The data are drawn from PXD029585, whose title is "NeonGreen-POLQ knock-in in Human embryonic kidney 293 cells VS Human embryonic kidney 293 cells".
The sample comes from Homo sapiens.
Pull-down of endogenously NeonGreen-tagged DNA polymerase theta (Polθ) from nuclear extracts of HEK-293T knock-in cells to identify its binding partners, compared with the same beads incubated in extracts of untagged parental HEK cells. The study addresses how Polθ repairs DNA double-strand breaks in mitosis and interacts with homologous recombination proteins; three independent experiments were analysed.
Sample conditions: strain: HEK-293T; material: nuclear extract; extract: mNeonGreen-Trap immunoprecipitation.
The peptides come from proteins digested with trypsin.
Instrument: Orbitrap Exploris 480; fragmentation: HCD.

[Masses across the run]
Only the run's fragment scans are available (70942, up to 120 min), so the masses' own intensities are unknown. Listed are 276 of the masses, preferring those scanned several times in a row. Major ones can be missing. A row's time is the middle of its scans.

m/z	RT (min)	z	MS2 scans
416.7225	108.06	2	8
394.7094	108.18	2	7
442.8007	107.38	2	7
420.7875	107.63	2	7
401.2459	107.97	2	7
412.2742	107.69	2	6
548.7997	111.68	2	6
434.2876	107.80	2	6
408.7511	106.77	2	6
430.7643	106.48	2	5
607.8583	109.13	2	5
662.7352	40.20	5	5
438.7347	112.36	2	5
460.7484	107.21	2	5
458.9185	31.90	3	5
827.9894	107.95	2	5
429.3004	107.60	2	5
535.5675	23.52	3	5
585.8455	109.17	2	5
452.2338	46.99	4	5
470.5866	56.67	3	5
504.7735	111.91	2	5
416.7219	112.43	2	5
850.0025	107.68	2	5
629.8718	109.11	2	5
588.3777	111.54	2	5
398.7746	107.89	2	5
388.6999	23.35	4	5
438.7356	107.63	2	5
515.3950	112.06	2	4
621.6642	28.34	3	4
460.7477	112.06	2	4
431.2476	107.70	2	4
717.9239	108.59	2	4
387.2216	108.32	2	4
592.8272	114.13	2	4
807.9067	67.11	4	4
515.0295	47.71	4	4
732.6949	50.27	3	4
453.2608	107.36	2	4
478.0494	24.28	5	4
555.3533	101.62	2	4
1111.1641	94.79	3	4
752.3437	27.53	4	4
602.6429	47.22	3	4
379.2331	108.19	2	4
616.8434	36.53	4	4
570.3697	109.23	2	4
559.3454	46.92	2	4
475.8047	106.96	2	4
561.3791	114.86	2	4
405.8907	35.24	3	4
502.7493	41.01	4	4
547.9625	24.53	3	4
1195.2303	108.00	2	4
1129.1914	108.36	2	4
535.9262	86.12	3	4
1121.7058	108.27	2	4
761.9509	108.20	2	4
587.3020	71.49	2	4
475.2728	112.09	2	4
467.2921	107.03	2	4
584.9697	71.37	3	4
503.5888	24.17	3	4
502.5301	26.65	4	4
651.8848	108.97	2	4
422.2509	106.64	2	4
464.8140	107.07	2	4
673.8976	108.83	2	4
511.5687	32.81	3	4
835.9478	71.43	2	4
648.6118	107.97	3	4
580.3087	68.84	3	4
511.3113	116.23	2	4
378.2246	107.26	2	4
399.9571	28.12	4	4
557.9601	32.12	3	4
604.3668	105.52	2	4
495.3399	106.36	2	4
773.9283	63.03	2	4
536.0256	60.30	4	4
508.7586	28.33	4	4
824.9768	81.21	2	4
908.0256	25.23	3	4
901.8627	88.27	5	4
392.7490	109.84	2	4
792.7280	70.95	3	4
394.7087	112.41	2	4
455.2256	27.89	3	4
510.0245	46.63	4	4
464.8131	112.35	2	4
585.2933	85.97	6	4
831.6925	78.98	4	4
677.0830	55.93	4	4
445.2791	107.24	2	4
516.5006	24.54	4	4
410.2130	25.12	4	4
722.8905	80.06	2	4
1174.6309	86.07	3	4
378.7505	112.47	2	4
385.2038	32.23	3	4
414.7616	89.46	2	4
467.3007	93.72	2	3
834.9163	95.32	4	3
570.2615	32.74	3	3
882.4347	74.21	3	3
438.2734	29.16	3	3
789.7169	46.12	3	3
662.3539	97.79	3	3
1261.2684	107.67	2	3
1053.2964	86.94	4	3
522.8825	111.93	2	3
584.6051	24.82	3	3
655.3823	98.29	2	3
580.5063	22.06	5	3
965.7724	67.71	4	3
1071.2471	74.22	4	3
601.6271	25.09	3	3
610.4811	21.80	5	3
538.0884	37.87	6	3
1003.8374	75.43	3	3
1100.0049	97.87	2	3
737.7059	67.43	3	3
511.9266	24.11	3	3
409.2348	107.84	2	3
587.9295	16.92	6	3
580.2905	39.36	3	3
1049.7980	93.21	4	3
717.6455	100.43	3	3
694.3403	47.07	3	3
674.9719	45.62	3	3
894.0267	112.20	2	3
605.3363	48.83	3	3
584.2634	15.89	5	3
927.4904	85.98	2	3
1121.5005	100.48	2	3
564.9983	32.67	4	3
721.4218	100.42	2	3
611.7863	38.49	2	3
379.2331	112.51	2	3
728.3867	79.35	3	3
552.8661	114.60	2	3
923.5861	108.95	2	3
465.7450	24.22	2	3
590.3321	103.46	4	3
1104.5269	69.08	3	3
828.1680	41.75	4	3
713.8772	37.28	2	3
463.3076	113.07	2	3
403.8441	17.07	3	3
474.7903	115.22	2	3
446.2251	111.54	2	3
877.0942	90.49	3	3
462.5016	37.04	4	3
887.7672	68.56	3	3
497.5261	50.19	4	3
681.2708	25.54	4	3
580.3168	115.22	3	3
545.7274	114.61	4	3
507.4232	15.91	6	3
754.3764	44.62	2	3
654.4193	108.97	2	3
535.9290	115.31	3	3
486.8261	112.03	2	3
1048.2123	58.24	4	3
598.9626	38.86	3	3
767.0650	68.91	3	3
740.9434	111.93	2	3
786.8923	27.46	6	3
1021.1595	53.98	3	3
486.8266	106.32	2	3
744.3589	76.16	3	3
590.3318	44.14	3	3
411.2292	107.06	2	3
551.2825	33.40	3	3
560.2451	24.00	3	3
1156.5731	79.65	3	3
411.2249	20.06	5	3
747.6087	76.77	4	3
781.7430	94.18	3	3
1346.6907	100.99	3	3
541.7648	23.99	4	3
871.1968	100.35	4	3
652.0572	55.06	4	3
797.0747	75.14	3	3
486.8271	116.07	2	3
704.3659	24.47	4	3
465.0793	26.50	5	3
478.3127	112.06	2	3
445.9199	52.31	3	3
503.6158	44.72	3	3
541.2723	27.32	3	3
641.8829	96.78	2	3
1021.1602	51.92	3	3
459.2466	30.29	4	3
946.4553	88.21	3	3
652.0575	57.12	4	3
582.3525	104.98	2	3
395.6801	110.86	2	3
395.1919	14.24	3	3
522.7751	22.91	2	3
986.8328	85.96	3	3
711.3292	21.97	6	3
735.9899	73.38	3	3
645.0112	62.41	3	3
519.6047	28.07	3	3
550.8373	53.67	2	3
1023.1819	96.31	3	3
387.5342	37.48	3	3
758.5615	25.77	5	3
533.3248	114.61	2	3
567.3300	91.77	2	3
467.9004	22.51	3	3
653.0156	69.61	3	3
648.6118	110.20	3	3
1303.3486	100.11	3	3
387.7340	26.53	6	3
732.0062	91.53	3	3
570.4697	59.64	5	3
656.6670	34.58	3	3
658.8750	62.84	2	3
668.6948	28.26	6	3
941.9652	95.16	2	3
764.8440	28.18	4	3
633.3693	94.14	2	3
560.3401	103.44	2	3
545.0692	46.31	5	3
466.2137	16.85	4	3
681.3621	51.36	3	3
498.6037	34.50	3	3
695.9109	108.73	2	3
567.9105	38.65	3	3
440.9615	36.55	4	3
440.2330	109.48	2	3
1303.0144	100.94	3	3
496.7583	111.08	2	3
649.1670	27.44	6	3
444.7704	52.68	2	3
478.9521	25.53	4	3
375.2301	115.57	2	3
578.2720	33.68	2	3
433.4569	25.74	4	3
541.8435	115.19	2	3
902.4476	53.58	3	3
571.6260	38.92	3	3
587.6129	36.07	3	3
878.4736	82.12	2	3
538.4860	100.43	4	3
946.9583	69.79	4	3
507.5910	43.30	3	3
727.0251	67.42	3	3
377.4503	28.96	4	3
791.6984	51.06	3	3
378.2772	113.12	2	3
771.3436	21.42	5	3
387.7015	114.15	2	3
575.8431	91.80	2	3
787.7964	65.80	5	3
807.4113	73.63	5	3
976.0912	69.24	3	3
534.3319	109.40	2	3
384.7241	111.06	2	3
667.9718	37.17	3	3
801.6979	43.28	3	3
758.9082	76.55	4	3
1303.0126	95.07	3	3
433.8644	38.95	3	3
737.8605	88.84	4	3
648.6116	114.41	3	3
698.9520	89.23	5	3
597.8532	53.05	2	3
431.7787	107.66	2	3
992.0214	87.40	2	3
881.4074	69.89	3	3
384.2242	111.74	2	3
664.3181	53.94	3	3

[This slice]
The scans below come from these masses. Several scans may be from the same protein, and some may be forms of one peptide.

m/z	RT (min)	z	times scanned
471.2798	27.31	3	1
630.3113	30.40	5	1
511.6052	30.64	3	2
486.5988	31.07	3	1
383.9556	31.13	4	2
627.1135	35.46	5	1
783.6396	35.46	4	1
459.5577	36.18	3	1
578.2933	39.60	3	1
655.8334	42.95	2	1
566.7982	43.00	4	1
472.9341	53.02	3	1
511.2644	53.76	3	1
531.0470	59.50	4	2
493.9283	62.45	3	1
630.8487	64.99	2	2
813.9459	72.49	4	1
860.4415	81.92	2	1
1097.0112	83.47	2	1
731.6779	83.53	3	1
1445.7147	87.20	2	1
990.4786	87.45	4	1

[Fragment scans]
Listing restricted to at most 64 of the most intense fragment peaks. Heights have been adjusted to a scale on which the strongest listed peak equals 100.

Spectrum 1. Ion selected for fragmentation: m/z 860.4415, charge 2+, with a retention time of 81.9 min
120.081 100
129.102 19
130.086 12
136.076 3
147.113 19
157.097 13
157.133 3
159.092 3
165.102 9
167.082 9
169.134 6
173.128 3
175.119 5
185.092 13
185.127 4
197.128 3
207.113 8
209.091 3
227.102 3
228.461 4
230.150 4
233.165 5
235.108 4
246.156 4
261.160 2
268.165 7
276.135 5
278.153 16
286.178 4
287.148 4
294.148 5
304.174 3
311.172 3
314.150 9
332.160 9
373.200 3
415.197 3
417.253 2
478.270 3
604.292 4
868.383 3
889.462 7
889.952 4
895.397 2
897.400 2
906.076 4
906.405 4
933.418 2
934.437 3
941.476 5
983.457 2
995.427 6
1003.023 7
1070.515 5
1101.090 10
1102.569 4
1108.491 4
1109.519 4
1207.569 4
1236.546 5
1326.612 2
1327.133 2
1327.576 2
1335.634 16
Rank 1: ALTVPELTQQMFDAR, 0.40 / none of these, 0.60
Source protein: Tubulin beta-6 chain (TUBB6, Q9BUF5), if the peptide is right
Identified fragments:
imm. F 120.08
a2 157.13
y1 175.12
b2 185.13
y2 246.16
b3-H2O 268.17
b3 286.18
y7 895.40
y9 1109.52
y11 1335.63

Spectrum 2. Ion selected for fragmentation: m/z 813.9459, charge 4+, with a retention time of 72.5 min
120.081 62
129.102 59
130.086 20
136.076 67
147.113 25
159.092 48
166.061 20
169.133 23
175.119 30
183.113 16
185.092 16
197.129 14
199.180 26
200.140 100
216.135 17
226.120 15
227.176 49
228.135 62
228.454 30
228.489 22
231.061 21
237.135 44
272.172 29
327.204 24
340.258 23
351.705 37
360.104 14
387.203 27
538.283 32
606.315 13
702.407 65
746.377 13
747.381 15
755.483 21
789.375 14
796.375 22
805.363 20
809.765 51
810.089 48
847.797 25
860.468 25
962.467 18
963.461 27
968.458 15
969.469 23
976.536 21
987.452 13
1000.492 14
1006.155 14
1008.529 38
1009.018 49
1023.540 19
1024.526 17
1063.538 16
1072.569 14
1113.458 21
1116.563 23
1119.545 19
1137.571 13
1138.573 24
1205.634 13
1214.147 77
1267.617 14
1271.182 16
Rank 1: NLVSLWLPVSKPESYNLENGKEPLKLER, 0.90
Source protein: Zinc finger protein 286A (ZNF286A, Q9HBT8)
Identified fragments:
imm. Y 136.08
imm. W 159.09
y1 175.12
a2 200.14
b2 228.14
b3 327.20
internal-SLW 387.20
y6 755.48
y21+++ 809.77
y17++ 1008.53
y18++ 1072.57
y21-NH3++ 1205.63
y21++ 1214.15

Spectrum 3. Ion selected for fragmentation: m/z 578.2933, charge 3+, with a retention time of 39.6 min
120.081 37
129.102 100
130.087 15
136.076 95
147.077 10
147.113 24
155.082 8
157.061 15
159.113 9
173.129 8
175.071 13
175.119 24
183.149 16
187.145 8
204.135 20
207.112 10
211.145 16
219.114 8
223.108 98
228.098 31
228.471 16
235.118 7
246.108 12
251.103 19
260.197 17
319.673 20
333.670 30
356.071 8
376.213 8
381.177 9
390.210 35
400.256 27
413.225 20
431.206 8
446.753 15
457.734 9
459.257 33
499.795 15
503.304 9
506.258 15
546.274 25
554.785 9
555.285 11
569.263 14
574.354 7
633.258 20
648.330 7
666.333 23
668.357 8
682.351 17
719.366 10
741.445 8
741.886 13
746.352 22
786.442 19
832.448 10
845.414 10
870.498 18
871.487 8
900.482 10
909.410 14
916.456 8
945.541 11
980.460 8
Rank 1: SYFAINHNPDAKDLK, 0.99
Source protein: LIM/homeobox protein Lhx2 (LHX2, P50458) (or a close relative)
Identified fragments:
imm. F 120.08
y1-H2O 129.10
y1-NH3 130.09
imm. Y 136.08
y1 147.11
a2 223.11
b2 251.10
y2 260.20
y5 574.35
y12++ 668.36
y13++ 741.89
y7 786.44
y8 900.48

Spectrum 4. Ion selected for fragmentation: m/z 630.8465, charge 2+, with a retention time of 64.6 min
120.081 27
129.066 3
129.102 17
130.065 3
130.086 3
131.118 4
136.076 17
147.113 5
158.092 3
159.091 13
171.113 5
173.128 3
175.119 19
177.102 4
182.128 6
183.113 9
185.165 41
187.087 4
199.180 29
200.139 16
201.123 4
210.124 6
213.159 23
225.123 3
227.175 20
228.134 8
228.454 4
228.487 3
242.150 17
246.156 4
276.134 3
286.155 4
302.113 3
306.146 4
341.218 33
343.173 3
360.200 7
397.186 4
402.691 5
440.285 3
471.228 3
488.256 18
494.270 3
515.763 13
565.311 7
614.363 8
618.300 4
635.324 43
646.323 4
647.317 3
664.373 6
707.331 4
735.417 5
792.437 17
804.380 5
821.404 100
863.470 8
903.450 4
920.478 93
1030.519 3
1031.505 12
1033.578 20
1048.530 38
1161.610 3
Rank 1: VLQVWFQNAR, 0.65 / VIQVWFQNAR, 0.30
Mass alone cannot separate the I and L versions.
Source protein: LIM/homeobox protein Lhx2 (LHX2, P50458) (or a close relative)
Identified fragments under the best match:
imm. F 120.08
y1-NH3 158.09
imm. W 159.09
y1 175.12
a2 185.17
internal-QV-CO 200.14
b2 213.16
internal-QV 228.13
internal-LQ 242.15
y2 246.16
internal-FQ 276.13
internal-VW 286.16
b3 341.22
y3-NH3 343.17
y3 360.20
y6-NH3++ 402.69
b4 440.29
y4-NH3 471.23
y4 488.26
y5-NH3 618.30
y5 635.32
y6-NH3 804.38
y6 821.40
y7-NH3 903.45
y7 920.48
y8-NH3 1031.51
y8 1048.53
y9 1161.61
Probably mixed in: LLLGAGAVAYGVR [z=2] - b2 227.18, y4 494.27, y5 565.31, y6 664.37, y7 735.42, y8 792.44, y9 863.47, y11 1033.58

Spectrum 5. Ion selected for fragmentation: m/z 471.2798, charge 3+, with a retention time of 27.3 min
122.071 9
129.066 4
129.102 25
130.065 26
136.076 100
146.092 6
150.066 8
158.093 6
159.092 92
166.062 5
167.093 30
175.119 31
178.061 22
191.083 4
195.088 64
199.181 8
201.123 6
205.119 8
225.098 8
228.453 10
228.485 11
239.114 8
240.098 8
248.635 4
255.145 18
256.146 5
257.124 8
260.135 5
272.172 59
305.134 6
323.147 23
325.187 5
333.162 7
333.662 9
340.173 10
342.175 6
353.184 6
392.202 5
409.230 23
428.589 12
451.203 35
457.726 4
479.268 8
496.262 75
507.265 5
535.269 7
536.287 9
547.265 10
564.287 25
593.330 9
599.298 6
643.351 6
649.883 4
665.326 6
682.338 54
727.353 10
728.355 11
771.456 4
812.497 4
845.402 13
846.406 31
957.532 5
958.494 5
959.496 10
Rank 1: ILVESVKNPERK, 0.70 / none of these, 0.30
Source protein: Pleckstrin homology domain-containing family A member 7 (PLEKHA7, Q6IQ23), if the peptide is right
Identified fragments:
y1-H2O 129.10
a2 199.18
y8++ 479.27
y10++ 593.33
y5 643.35
y11++ 649.88
y6 771.46
y8 957.53

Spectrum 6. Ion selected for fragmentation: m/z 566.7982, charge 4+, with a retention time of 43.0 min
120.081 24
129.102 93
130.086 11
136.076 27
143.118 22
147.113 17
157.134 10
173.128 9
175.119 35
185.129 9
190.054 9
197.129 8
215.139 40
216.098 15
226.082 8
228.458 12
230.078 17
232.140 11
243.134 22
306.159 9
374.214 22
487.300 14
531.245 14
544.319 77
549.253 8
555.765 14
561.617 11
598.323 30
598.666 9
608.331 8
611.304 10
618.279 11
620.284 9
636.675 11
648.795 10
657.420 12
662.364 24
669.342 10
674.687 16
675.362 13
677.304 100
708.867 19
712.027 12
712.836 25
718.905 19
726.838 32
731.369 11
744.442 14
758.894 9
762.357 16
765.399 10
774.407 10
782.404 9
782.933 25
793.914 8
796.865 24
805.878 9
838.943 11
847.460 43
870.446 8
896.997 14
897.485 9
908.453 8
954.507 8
Rank 1: LENDVEQLKQTLQEQHRR, 0.99
Source protein: Pleckstrin homology domain-containing family A member 7 (PLEKHA7, Q6IQ23)
Identified fragments:
y1 175.12
a2 215.14
b2 243.13
y9++ 598.32
y15+++ 636.68
y10++ 662.36
y16+++ 674.69
y11++ 718.91
y12++ 782.93
y13-NH3++ 838.94
y13++ 847.46
y14++ 897.00
y15++ 954.51
Probably mixed in: GEREVVTHSDEGGVASLGLAQR [z=4] - y3 374.21, y4 487.30, y5 544.32, y7 744.44, b8 908.45

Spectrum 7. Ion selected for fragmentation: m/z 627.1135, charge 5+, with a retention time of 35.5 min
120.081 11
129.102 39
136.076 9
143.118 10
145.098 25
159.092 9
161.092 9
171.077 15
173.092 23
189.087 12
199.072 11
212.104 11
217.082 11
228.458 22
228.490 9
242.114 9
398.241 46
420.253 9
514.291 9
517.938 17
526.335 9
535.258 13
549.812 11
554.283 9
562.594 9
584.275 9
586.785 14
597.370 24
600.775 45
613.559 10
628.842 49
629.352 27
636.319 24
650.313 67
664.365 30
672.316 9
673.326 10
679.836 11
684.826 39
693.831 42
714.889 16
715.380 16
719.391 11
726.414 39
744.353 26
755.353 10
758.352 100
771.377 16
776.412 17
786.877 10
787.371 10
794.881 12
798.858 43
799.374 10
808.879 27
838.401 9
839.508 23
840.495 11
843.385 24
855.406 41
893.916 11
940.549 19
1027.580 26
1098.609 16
Rank 1: QDRNQRPSSMVSETSTAGTASTLEAKPGPK, 0.99
Source protein: Pleckstrin homology domain-containing family A member 7 (PLEKHA7, Q6IQ23)
Identified fragments:
y1-H2O 129.10
internal-TA-CO 145.10
internal-TS-CO 161.09
internal-TS-H2O 171.08
internal-TA 173.09
internal-TS 189.09
internal-SE-H2O 199.07
internal-SE 217.08
y4 398.24
y8++ 420.25
y10++ 514.29
y5 526.34
b9++ 535.26
y11++ 549.81
y6 597.37
b10++ 600.78
y13++ 628.84
b11++ 650.31
y14++ 664.37
b12-H2O++ 684.83
b12++ 693.83
y15++ 714.89
y7 726.41
b13++ 758.35
b14++ 808.88
y8 839.51
b15-H2O++ 843.39
b16-H2O++ 893.92
y9 940.55
y10 1027.58
y11 1098.61

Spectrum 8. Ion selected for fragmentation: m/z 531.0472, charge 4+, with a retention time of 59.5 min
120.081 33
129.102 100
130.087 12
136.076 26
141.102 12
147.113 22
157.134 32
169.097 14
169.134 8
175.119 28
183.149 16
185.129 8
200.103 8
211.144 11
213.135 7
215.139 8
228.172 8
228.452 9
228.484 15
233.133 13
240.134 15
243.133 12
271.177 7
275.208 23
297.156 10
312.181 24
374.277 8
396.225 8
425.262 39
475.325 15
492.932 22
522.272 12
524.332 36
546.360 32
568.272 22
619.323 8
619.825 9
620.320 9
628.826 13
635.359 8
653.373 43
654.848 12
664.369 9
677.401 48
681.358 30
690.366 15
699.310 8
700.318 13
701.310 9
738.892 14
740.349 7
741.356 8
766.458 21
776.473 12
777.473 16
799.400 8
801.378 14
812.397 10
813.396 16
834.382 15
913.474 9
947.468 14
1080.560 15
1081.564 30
Rank 1: ALKENKDQLESVLEVLHR, 0.90
Source protein: Pleckstrin homology domain-containing family A member 7 (PLEKHA7, Q6IQ23)
Identified fragments:
a2 157.13
y1 175.12
b2 185.13
y3++ 213.14
y2 312.18
y3 425.26
y4 524.33
b11-H2O++ 619.83
b11-NH3++ 620.32
b11++ 628.83
y5-H2O 635.36
y5 653.37
y6 766.46
Probably mixed in: LPAAGVGDMVMATVKK [z=3] - y1 147.11, b2 211.14, y2 275.21, y3 374.28, y4 475.33, y5 546.36, y6 677.40, b8 681.36, y7 776.47, b9 812.40

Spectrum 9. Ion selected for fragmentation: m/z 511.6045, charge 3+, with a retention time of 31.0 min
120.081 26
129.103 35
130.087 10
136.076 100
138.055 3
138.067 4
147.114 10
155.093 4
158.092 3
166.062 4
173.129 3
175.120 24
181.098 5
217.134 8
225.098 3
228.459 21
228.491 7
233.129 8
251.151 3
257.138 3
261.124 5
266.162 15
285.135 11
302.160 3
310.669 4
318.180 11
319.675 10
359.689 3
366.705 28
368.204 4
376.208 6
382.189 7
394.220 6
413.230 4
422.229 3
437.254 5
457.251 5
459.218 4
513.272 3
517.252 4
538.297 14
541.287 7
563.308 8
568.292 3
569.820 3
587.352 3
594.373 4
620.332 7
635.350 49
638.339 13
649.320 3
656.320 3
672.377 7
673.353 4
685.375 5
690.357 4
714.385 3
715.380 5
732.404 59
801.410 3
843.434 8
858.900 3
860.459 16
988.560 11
Rank 1: YPFHKQPPTYVR, 0.99
Source protein: Lipase maturation factor 2 (LMF2, Q9BU23)
Identified fragments:
imm. F 120.08
imm. Y 136.08
y1-NH3 158.09
y1 175.12
a2 233.13
internal-FH-CO 257.14
b2 261.12
internal-HK 266.16
internal-FH 285.14
y5++ 318.18
y6++ 366.71
internal-PFH 382.19
internal-HKQ 394.22
internal-FHK 413.23
y7-NH3++ 422.23
y3 437.25
y11+++ 457.25
y4 538.30
internal-FHKQ 541.29
y9++ 563.31
y5 635.35
internal-PFHKQ 638.34
b5-NH3 656.32
b5 673.35
y11++ 685.38
y6-H2O 714.39
y6-NH3 715.38
y6 732.40
b6 801.41
y7-NH3 843.43
y7 860.46
y8 988.56

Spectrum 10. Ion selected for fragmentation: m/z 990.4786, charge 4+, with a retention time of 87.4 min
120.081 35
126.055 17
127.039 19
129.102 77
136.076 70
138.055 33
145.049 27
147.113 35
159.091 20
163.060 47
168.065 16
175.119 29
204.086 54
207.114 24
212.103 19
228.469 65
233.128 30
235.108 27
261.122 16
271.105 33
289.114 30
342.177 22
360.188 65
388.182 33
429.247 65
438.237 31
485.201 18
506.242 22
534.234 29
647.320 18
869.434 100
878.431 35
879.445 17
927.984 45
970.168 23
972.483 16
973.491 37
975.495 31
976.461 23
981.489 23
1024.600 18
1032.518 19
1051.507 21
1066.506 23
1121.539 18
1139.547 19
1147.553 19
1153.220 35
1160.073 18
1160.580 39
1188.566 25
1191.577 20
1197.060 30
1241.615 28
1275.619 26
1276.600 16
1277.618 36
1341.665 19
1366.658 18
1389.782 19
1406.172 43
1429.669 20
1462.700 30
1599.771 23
Rank 1: SGSGVNPYCGLIEEAYGLDKIEFLQSHENQEIYQK, 0.90
Source protein: Importin subunit alpha-7 (KPNA6, O60684)
Identified fragments:
imm. F 120.08
y1-H2O 129.10
imm. Y 136.08
y1 147.11
b4-H2O 271.11
b4 289.11
a5 360.19
b5 388.18
y3 438.24
b6-NH3 485.20
y12+++ 506.24
internal-PYCGL 534.23
internal-PYCGLI 647.32
y24+++ 975.50
y8 1051.51
y27+++ 1066.51
b22-H2O++ 1139.55
y29+++ 1153.22
y19++ 1160.07
y19++ M+1 1160.58
y9 1188.57
y20++ 1241.62
y10 1275.62
y22++ 1341.67
y23++ 1406.17
y24++ 1462.70

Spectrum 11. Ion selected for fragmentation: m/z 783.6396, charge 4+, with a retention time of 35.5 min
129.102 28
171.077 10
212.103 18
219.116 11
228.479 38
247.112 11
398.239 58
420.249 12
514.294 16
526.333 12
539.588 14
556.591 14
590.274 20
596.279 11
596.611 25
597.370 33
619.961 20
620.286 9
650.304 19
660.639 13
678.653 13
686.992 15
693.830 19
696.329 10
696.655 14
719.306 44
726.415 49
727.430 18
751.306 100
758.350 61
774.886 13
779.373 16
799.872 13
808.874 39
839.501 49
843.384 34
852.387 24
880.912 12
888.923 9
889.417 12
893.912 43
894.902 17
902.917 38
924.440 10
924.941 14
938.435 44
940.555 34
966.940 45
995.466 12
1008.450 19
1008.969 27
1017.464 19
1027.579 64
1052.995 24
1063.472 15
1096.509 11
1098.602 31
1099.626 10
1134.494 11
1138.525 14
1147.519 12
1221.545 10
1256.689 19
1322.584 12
Same neutral mass as scan 7, at another charge and at about the same time. Shared peaks include scan 7's y6, y7, y8, y8++, y9, y10, y10++ and y11.
Rank 1: QDRNQRPSSMVSETSTAGTASTLEAKPGPK, 0.99
Source protein: Pleckstrin homology domain-containing family A member 7 (PLEKHA7, Q6IQ23)
Identified fragments:
y1-H2O 129.10
y4 398.24
y8++ 420.25
y10++ 514.29
y5 526.33
b14+++ 539.59
y6 597.37
b11++ 650.30
b19+++ 678.65
b12++ 693.83
y7 726.42
b13++ 758.35
precursor-NH3++++ 779.37
b14-H2O++ 799.87
b14++ 808.87
y8 839.50
b15-H2O++ 843.38
b15++ 852.39
b16-H2O++ 893.91
b16++ 902.92
b17++ 938.44
y9 940.56
b18++ 966.94
b19-H2O++ 1008.45
b19-NH3++ 1008.97
b19++ 1017.46
y10 1027.58
b20++ 1053.00
b21++ 1096.51
y11 1098.60
b22-NH3++ 1138.53
y13 1256.69

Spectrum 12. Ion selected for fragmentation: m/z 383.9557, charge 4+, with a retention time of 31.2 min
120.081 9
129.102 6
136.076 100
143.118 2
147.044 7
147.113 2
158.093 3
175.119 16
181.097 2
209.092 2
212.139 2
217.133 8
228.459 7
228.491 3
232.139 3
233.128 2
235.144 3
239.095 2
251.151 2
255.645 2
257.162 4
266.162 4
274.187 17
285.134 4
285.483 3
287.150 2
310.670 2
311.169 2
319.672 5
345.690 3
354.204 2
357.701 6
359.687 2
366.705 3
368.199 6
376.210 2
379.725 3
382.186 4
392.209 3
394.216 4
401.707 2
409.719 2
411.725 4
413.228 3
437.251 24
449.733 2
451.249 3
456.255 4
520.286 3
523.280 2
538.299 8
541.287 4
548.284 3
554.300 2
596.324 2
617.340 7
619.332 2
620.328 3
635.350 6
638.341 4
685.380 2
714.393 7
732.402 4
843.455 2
The same neutral mass as scan 9, in a different charge state and at about the same time. The peaks in common include that scan's y1, y3, y4, y5, y6 and y6++.
Rank 1: YPFHKQPPTYVR, 0.99
Source protein: Lipase maturation factor 2 (LMF2, Q9BU23)
Identified fragments:
imm. F 120.08
imm. Y 136.08
y1-NH3 158.09
y1 175.12
a2 233.13
y2-NH3 257.16
internal-HK 266.16
y2 274.19
internal-FH 285.13
y6-H2O++ 357.70
y6++ 366.71
internal-PFH 382.19
internal-FHK 413.23
y3 437.25
b7++ 449.73
y4-H2O 520.29
y4 538.30
internal-FHKQ 541.29
y5-H2O 617.34
y5 635.35
internal-PFHKQ 638.34
y6-H2O 714.39
y6 732.40

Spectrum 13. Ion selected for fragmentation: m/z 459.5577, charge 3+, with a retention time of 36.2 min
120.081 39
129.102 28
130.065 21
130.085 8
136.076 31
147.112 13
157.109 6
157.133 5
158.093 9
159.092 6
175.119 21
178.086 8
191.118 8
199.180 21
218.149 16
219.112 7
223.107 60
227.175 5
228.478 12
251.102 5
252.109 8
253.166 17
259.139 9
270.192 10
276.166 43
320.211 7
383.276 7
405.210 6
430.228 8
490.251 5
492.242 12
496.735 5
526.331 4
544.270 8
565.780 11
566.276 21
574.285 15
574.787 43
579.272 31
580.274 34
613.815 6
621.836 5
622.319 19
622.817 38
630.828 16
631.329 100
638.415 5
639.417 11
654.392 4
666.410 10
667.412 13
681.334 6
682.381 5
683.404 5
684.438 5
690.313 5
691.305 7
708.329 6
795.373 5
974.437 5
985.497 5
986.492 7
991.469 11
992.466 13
Compared with scan 3, the neutral mass is about 356.21 Da lighter. Recurring here: that scan's b2 and y1. Moved by the same mass, divided by the ion's charge: that scan's y5 to 218.15 (y2 here), y7 to 430.23 (y4 here), y8 to 544.27 (y5 here), y12++ to 490.25 (y9++ here).
Rank 1: SYFAINHNPDAK, 0.99
Source protein: LIM/homeobox protein Lhx2 (LHX2, P50458) (or a close relative)
Identified fragments:
imm. F 120.08
y1-H2O 129.10
y1-NH3 130.09
imm. Y 136.08
y1 147.11
y2 218.15
a2 223.11
b2 251.10
y4 430.23
y9++ 490.25
y5 544.27
y6 681.33
y7 795.37

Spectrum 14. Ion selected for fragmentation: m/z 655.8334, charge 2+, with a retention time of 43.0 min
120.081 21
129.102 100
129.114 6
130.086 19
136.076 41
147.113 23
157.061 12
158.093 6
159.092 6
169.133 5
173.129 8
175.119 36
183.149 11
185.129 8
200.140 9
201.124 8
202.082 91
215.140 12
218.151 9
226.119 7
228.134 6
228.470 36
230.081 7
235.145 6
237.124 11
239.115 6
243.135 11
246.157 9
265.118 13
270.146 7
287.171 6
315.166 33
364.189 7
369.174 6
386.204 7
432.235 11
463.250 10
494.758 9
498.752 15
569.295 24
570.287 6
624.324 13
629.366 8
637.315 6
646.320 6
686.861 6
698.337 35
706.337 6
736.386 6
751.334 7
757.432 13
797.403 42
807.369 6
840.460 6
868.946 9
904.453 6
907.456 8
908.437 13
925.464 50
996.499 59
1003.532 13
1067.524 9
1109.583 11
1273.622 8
Rank 1: SNLAQVEHWAR, 0.99
Source protein: Pleckstrin homology domain-containing family A member 7 (PLEKHA7, Q6IQ23)
Identified fragments:
imm. R 129.11
y1-NH3 158.09
imm. W 159.09
y1 175.12
internal-LA 185.13
internal-NL-CO 200.14
b2 202.08
internal-NL 228.13
y2 246.16
a3 287.17
b3 315.17
b4-NH3 369.17
b4 386.20
y3 432.24
y8++ 498.75
y4 569.30
y5 698.34
y6 797.40
y7-H2O 907.46
y7-NH3 908.44
y7 925.46
y8 996.50
y9 1109.58

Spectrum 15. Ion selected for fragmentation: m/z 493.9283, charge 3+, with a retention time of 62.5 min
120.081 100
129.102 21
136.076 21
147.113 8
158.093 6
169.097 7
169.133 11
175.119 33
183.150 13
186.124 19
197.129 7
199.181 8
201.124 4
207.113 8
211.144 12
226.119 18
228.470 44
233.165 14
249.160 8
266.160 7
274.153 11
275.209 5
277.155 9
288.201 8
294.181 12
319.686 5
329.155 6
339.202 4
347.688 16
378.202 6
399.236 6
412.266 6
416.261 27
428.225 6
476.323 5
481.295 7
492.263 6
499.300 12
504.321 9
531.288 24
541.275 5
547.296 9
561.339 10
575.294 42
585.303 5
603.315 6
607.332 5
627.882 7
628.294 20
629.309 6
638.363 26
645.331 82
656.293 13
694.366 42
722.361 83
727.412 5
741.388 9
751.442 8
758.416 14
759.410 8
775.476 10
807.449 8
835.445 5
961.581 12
Rank 1: DGRVFFINDQLR, 0.99
Source protein: Pleckstrin homology domain-containing family A member 7 (PLEKHA7, Q6IQ23)
Identified fragments:
imm. F 120.08
y1-NH3 158.09
y1 175.12
y2 288.20
b3 329.16
y3-NH3 399.24
y3 416.26
b4 428.23
y4 531.29
a5 547.30
b5 575.29
y5 645.33
a6 694.37
b6 722.36
y6-NH3 741.39
y6 758.42
a7 807.45
b7 835.45

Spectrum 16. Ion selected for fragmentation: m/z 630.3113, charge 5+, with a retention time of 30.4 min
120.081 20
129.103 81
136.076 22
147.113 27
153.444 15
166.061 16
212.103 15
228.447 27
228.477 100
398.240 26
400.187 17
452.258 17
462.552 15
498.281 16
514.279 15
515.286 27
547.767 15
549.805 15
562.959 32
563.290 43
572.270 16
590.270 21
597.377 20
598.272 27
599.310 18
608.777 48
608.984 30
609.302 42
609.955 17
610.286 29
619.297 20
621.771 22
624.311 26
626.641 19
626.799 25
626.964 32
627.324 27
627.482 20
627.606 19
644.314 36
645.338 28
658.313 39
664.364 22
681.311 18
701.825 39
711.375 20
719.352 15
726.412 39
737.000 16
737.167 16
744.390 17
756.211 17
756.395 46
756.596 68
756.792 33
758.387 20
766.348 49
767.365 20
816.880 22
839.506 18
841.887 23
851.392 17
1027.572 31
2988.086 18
Compared with scan 7, this peptide measures about 15.99 Da heavier. Shared peaks include that scan's y4, y6, y7, y8, y10, y11++ and y14++. Shifted by that mass, divided by the ion's charge: scan 7's b10++ to 608.78, b11++ to 658.31, b12++ to 701.83, b13++ to 766.35, b14++ to 816.88.
Rank 1: QDRNQRPSSM[Oxidation]VSETSTAGTASTLEAKPGPK, 0.90
Source protein: Pleckstrin homology domain-containing family A member 7 (PLEKHA7, Q6IQ23)
Identified fragments:
y1-H2O 129.10
y1 147.11
y4 398.24
b3 400.19
y11++ 549.81
y6 597.38
b10++ 608.78
b11++ 658.31
y14++ 664.36
b12++ 701.83
y7 726.41
b13++ 766.35
b14++ 816.88
y8 839.51
b15-H2O++ 851.39
y10 1027.57

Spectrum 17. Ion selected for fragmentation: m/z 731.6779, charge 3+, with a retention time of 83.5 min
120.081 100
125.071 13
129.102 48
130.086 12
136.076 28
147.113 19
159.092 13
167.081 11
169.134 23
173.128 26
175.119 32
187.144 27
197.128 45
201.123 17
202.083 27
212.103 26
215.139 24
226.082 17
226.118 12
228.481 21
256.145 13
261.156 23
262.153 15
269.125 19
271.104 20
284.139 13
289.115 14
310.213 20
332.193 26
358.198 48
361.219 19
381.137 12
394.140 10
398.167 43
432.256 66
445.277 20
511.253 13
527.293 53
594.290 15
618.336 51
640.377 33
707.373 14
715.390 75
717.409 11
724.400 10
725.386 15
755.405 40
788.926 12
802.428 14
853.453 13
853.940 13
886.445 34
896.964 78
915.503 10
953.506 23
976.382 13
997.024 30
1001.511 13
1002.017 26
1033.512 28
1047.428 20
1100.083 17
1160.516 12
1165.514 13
Rank 1: SPYSPAEEDALFMDLPTGPR, 0.90
Source protein: Pleckstrin homology domain-containing family A member 7 (PLEKHA7, Q6IQ23)
Identified fragments:
imm. F 120.08
imm. Y 136.08
b2-H2O 167.08
y1 175.12
y5 527.29
y6 640.38
y7 755.41
y8 886.45
b9 976.38
y9 1033.51
b10 1047.43
b11 1160.52

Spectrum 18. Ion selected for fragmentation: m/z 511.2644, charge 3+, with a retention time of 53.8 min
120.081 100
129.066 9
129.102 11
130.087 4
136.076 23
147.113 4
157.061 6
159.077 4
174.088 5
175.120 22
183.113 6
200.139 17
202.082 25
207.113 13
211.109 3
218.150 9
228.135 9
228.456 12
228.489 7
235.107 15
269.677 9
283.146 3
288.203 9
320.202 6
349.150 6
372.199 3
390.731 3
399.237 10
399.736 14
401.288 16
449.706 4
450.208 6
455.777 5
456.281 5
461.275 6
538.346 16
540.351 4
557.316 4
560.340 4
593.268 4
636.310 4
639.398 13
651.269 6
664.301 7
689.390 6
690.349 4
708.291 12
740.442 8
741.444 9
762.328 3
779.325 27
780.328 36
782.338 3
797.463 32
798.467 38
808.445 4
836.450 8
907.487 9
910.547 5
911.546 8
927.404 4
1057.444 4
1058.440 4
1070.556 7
Rank 1: INSFYAFEVKDAK, 0.99
Source protein: Probable glutathione peroxidase 8 (GPX8, Q8TED1)
Identified fragments:
imm. F 120.08
y1-H2O 129.10
y1-NH3 130.09
imm. Y 136.08
y1 147.11
a2 200.14
b2-NH3 211.11
y2 218.15
b2 228.14
internal-NSF 349.15
y4 461.28
y5 560.34
y6 689.39
y7 836.45
y8 907.49
y9 1070.56
Probably mixed in: AGSRYEDFSNLGTTHLLR [z=4] - b2 129.07, y1 175.12, y2 288.20, b4 372.20, y3 401.29, y4 538.35, y5 639.40, b6 664.30, y6 740.44, y7 797.46, y8 910.55

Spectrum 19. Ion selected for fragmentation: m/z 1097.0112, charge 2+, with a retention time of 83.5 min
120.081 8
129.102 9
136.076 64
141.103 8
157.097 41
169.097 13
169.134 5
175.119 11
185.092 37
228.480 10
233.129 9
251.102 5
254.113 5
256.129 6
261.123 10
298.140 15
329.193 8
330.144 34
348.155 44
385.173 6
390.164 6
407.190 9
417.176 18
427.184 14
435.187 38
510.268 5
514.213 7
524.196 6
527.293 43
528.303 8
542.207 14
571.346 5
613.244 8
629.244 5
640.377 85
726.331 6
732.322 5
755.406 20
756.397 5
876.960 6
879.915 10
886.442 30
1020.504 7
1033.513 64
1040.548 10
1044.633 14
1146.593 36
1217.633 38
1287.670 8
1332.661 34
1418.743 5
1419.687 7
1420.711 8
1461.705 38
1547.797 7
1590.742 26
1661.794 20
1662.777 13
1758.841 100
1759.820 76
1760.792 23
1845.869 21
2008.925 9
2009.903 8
The same neutral mass as scan 17, in a different charge state and at about the same time. Recurring here: scan 17's y1, y5, y6, y7, y8 and y9.
Rank 1: SPYSPAEEDALFMDLPTGPR, 0.99
Source protein: Pleckstrin homology domain-containing family A member 7 (PLEKHA7, Q6IQ23)
Identified fragments:
imm. F 120.08
imm. Y 136.08
internal-PA-CO 141.10
a2 157.10
internal-PA 169.10
y1 175.12
b2 185.09
internal-PY-CO 233.13
internal-YS 251.10
internal-SPA 256.13
internal-PY 261.12
internal-PAE 298.14
y3 329.19
b3-H2O 330.14
b3 348.16
internal-SPAE 385.17
a4 407.19
b4-H2O 417.18
internal-PAEE 427.18
b4 435.19
y5-NH3 510.27
y5 527.29
internal-PAEED 542.21
internal-PAEEDA 613.24
y6 640.38
b7 732.32
y7 755.41
y16++ 879.92
y8 886.44
y9 1033.51
y10 1146.59
y11 1217.63
y12 1332.66
y13 1461.71
y14 1590.74
y15 1661.79
y16 1758.84
y17 1845.87
y18 2008.93

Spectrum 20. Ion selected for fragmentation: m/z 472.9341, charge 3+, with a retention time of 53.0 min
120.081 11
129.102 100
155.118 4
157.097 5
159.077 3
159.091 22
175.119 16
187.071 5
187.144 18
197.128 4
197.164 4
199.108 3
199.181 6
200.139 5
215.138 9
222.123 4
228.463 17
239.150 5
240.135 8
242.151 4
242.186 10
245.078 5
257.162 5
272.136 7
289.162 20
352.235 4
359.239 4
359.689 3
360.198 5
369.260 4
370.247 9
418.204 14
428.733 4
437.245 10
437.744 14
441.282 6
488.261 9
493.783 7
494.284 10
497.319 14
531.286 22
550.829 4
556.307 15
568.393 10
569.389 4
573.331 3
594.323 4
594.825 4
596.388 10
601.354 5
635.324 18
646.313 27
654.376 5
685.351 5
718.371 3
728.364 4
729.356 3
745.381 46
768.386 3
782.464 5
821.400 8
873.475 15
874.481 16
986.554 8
Rank 1: RVLQVWFQNAR, 0.65 / RVIQVWFQNAR, 0.30
Mass alone cannot separate the I and L versions.
Source protein: LIM/homeobox protein Lhx2 (LHX2, P50458) (or a close relative)
Identified fragments under the best match:
b2-NH3++ 120.08
imm. W 159.09
y1 175.12
b2-NH3 239.15
b3-NH3 352.24
y3 360.20
b3 369.26
y4 488.26
b4 497.32
a5 568.39
b5 596.39
y5 635.32
b6 782.46
y6 821.40

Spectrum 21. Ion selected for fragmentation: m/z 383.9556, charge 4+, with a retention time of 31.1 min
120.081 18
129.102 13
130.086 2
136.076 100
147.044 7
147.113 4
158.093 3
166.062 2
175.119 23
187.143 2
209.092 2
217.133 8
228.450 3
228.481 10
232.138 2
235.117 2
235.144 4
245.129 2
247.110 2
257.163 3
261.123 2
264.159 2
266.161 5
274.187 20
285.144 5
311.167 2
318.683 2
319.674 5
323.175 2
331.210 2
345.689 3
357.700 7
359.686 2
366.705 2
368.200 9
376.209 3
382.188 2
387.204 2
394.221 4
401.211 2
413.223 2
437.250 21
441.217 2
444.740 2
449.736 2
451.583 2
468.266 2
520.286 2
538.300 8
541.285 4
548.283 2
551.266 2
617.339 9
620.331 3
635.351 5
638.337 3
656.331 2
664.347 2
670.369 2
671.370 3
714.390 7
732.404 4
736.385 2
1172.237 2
Same precursor as scan 12 and at about the same time. Shared peaks include scan 12's b7++, y1, y2, y3, y4, y5, y6 and y6++.
Rank 1: YPFHKQPPTYVR, 0.99
Source protein: Lipase maturation factor 2 (LMF2, Q9BU23)
Identified fragments:
imm. F 120.08
imm. Y 136.08
y1-NH3 158.09
y1 175.12
internal-PF-CO 217.13
internal-PF 245.13
y2-NH3 257.16
b2 261.12
internal-HK 266.16
y2 274.19
y6-H2O++ 357.70
y6++ 366.71
internal-PFH 382.19
internal-HKQ 394.22
y3 437.25
b7-NH3++ 441.22
b7++ 449.74
y4-H2O 520.29
y4 538.30
internal-FHKQ 541.29
y5-H2O 617.34
y5 635.35
internal-PFHKQ 638.34
y6-H2O 714.39
y6 732.40

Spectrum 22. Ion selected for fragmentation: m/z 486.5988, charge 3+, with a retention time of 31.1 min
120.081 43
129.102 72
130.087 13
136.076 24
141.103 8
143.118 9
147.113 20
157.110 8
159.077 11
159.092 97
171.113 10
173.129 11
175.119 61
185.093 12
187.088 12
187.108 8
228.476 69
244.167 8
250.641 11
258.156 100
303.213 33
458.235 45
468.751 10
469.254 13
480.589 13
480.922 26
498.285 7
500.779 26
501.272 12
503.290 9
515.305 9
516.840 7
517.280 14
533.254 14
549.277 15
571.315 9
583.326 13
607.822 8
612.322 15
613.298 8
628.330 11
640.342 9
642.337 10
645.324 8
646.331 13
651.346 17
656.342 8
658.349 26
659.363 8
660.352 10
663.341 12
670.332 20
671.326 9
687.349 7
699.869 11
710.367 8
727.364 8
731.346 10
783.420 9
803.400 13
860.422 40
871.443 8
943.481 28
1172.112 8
Rank 1: RSVDISLGDSPRR, 0.99
Source protein: Pleckstrin homology domain-containing family A member 7 (PLEKHA7, Q6IQ23)
Identified fragments:
y1 175.12
y4++ 258.16
b4 458.24
precursor-H2O+++ 480.59
precursor-NH3+++ 480.92
y4-NH3 498.29
y9++ 500.78
y4 515.31
b5 571.32
y11++ 607.82
y5-H2O 612.32
y5-NH3 613.30
b6-H2O 640.34
b12++ 642.34
y12++ 651.35
b6 658.35
y6-NH3 670.33
y6 687.35
y7-NH3 783.42
b9 943.48

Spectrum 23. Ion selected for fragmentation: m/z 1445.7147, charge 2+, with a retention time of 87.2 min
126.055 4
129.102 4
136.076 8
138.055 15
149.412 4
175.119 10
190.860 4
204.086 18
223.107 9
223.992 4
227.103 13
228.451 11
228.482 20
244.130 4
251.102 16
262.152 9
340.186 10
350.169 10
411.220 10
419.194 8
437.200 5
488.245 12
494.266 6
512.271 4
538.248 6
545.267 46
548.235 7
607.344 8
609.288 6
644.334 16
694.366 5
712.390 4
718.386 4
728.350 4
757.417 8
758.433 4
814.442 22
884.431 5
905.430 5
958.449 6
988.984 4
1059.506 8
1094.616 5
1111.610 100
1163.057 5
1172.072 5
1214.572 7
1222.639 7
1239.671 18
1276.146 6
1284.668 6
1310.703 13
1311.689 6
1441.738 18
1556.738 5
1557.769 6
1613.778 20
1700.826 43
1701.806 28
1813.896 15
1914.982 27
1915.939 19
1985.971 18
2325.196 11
Rank 1: SYVSEPELATLSGDMAQPSLGLVGPESR, 0.99
Source protein: Pleckstrin homology domain-containing family A member 7 (PLEKHA7, Q6IQ23)
Identified fragments:
imm. Y 136.08
y1 175.12
a2 223.11
internal-EP 227.10
b2 251.10
y2 262.15
internal-PEL 340.19
b3 350.17
internal-PELA 411.22
b4-H2O 419.19
b4 437.20
y4 488.25
internal-PELAT 512.27
y5 545.27
b5-H2O 548.24
y6 644.33
y7 757.42
y8 814.44
b8 905.43
b9-H2O 958.45
b10-H2O 1059.51
y11 1111.61
y12-NH3 1222.64
y12 1239.67
y13 1310.70
y14 1441.74
y16 1613.78
y17 1700.83
y18 1813.90
y19 1914.98
y20 1985.97
y23 2325.20

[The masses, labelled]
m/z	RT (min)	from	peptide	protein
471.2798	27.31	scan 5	ILVESVKNPERK (uncertain)	PLEKHA7, if the peptide is right
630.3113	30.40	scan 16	QDRNQRPSSM[Oxidation]VSETSTAGTASTLEAKPGPK	PLEKHA7
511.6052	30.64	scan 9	YPFHKQPPTYVR	LMF2
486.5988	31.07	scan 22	RSVDISLGDSPRR	PLEKHA7
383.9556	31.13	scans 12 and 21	YPFHKQPPTYVR	LMF2
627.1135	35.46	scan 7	QDRNQRPSSMVSETSTAGTASTLEAKPGPK	PLEKHA7
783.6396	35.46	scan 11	QDRNQRPSSMVSETSTAGTASTLEAKPGPK	PLEKHA7
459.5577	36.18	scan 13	SYFAINHNPDAK	LHX2 (or a close relative)
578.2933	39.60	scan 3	SYFAINHNPDAKDLK	LHX2 (or a close relative)
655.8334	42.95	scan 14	SNLAQVEHWAR	PLEKHA7
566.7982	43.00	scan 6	LENDVEQLKQTLQEQHRR	PLEKHA7
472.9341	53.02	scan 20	RVLQVWFQNAR (I or L uncertain)	LHX2 (or a close relative)
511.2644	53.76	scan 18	INSFYAFEVKDAK	GPX8
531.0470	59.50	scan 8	ALKENKDQLESVLEVLHR	PLEKHA7
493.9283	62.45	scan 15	DGRVFFINDQLR	PLEKHA7
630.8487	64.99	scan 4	VLQVWFQNAR (I or L uncertain)	LHX2 (or a close relative)
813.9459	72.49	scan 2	NLVSLWLPVSKPESYNLENGKEPLKLER	ZNF286A
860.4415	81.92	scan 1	ALTVPELTQQMFDAR (only a guess)	TUBB6, if the peptide is right
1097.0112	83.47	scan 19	SPYSPAEEDALFMDLPTGPR	PLEKHA7
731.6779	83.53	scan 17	SPYSPAEEDALFMDLPTGPR	PLEKHA7
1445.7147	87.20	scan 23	SYVSEPELATLSGDMAQPSLGLVGPESR	PLEKHA7
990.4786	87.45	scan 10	SGSGVNPYCGLIEEAYGLDKIEFLQSHENQEIYQK	KPNA6

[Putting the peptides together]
- Scans 3, 4, 13 and 20: 4 peptides of LIM/homeobox protein Lhx2 (LHX2, P50458). These scans cover residues 283-297 and 308-318 of its 406 residues. Each could also come from a close relative.
- Scans 6, 7, 8, 11, 14, 15, 16, 17, 19, 22 and 23: 8 peptides of Pleckstrin homology domain-containing family A member 7 (PLEKHA7, Q6IQ23). These scans cover residues 22-33, 110-139, 363-382, 430-440, 603-615, 714-731, 781-798 and 983-1010 of its 1121 residues. Scan 5 may belong here too.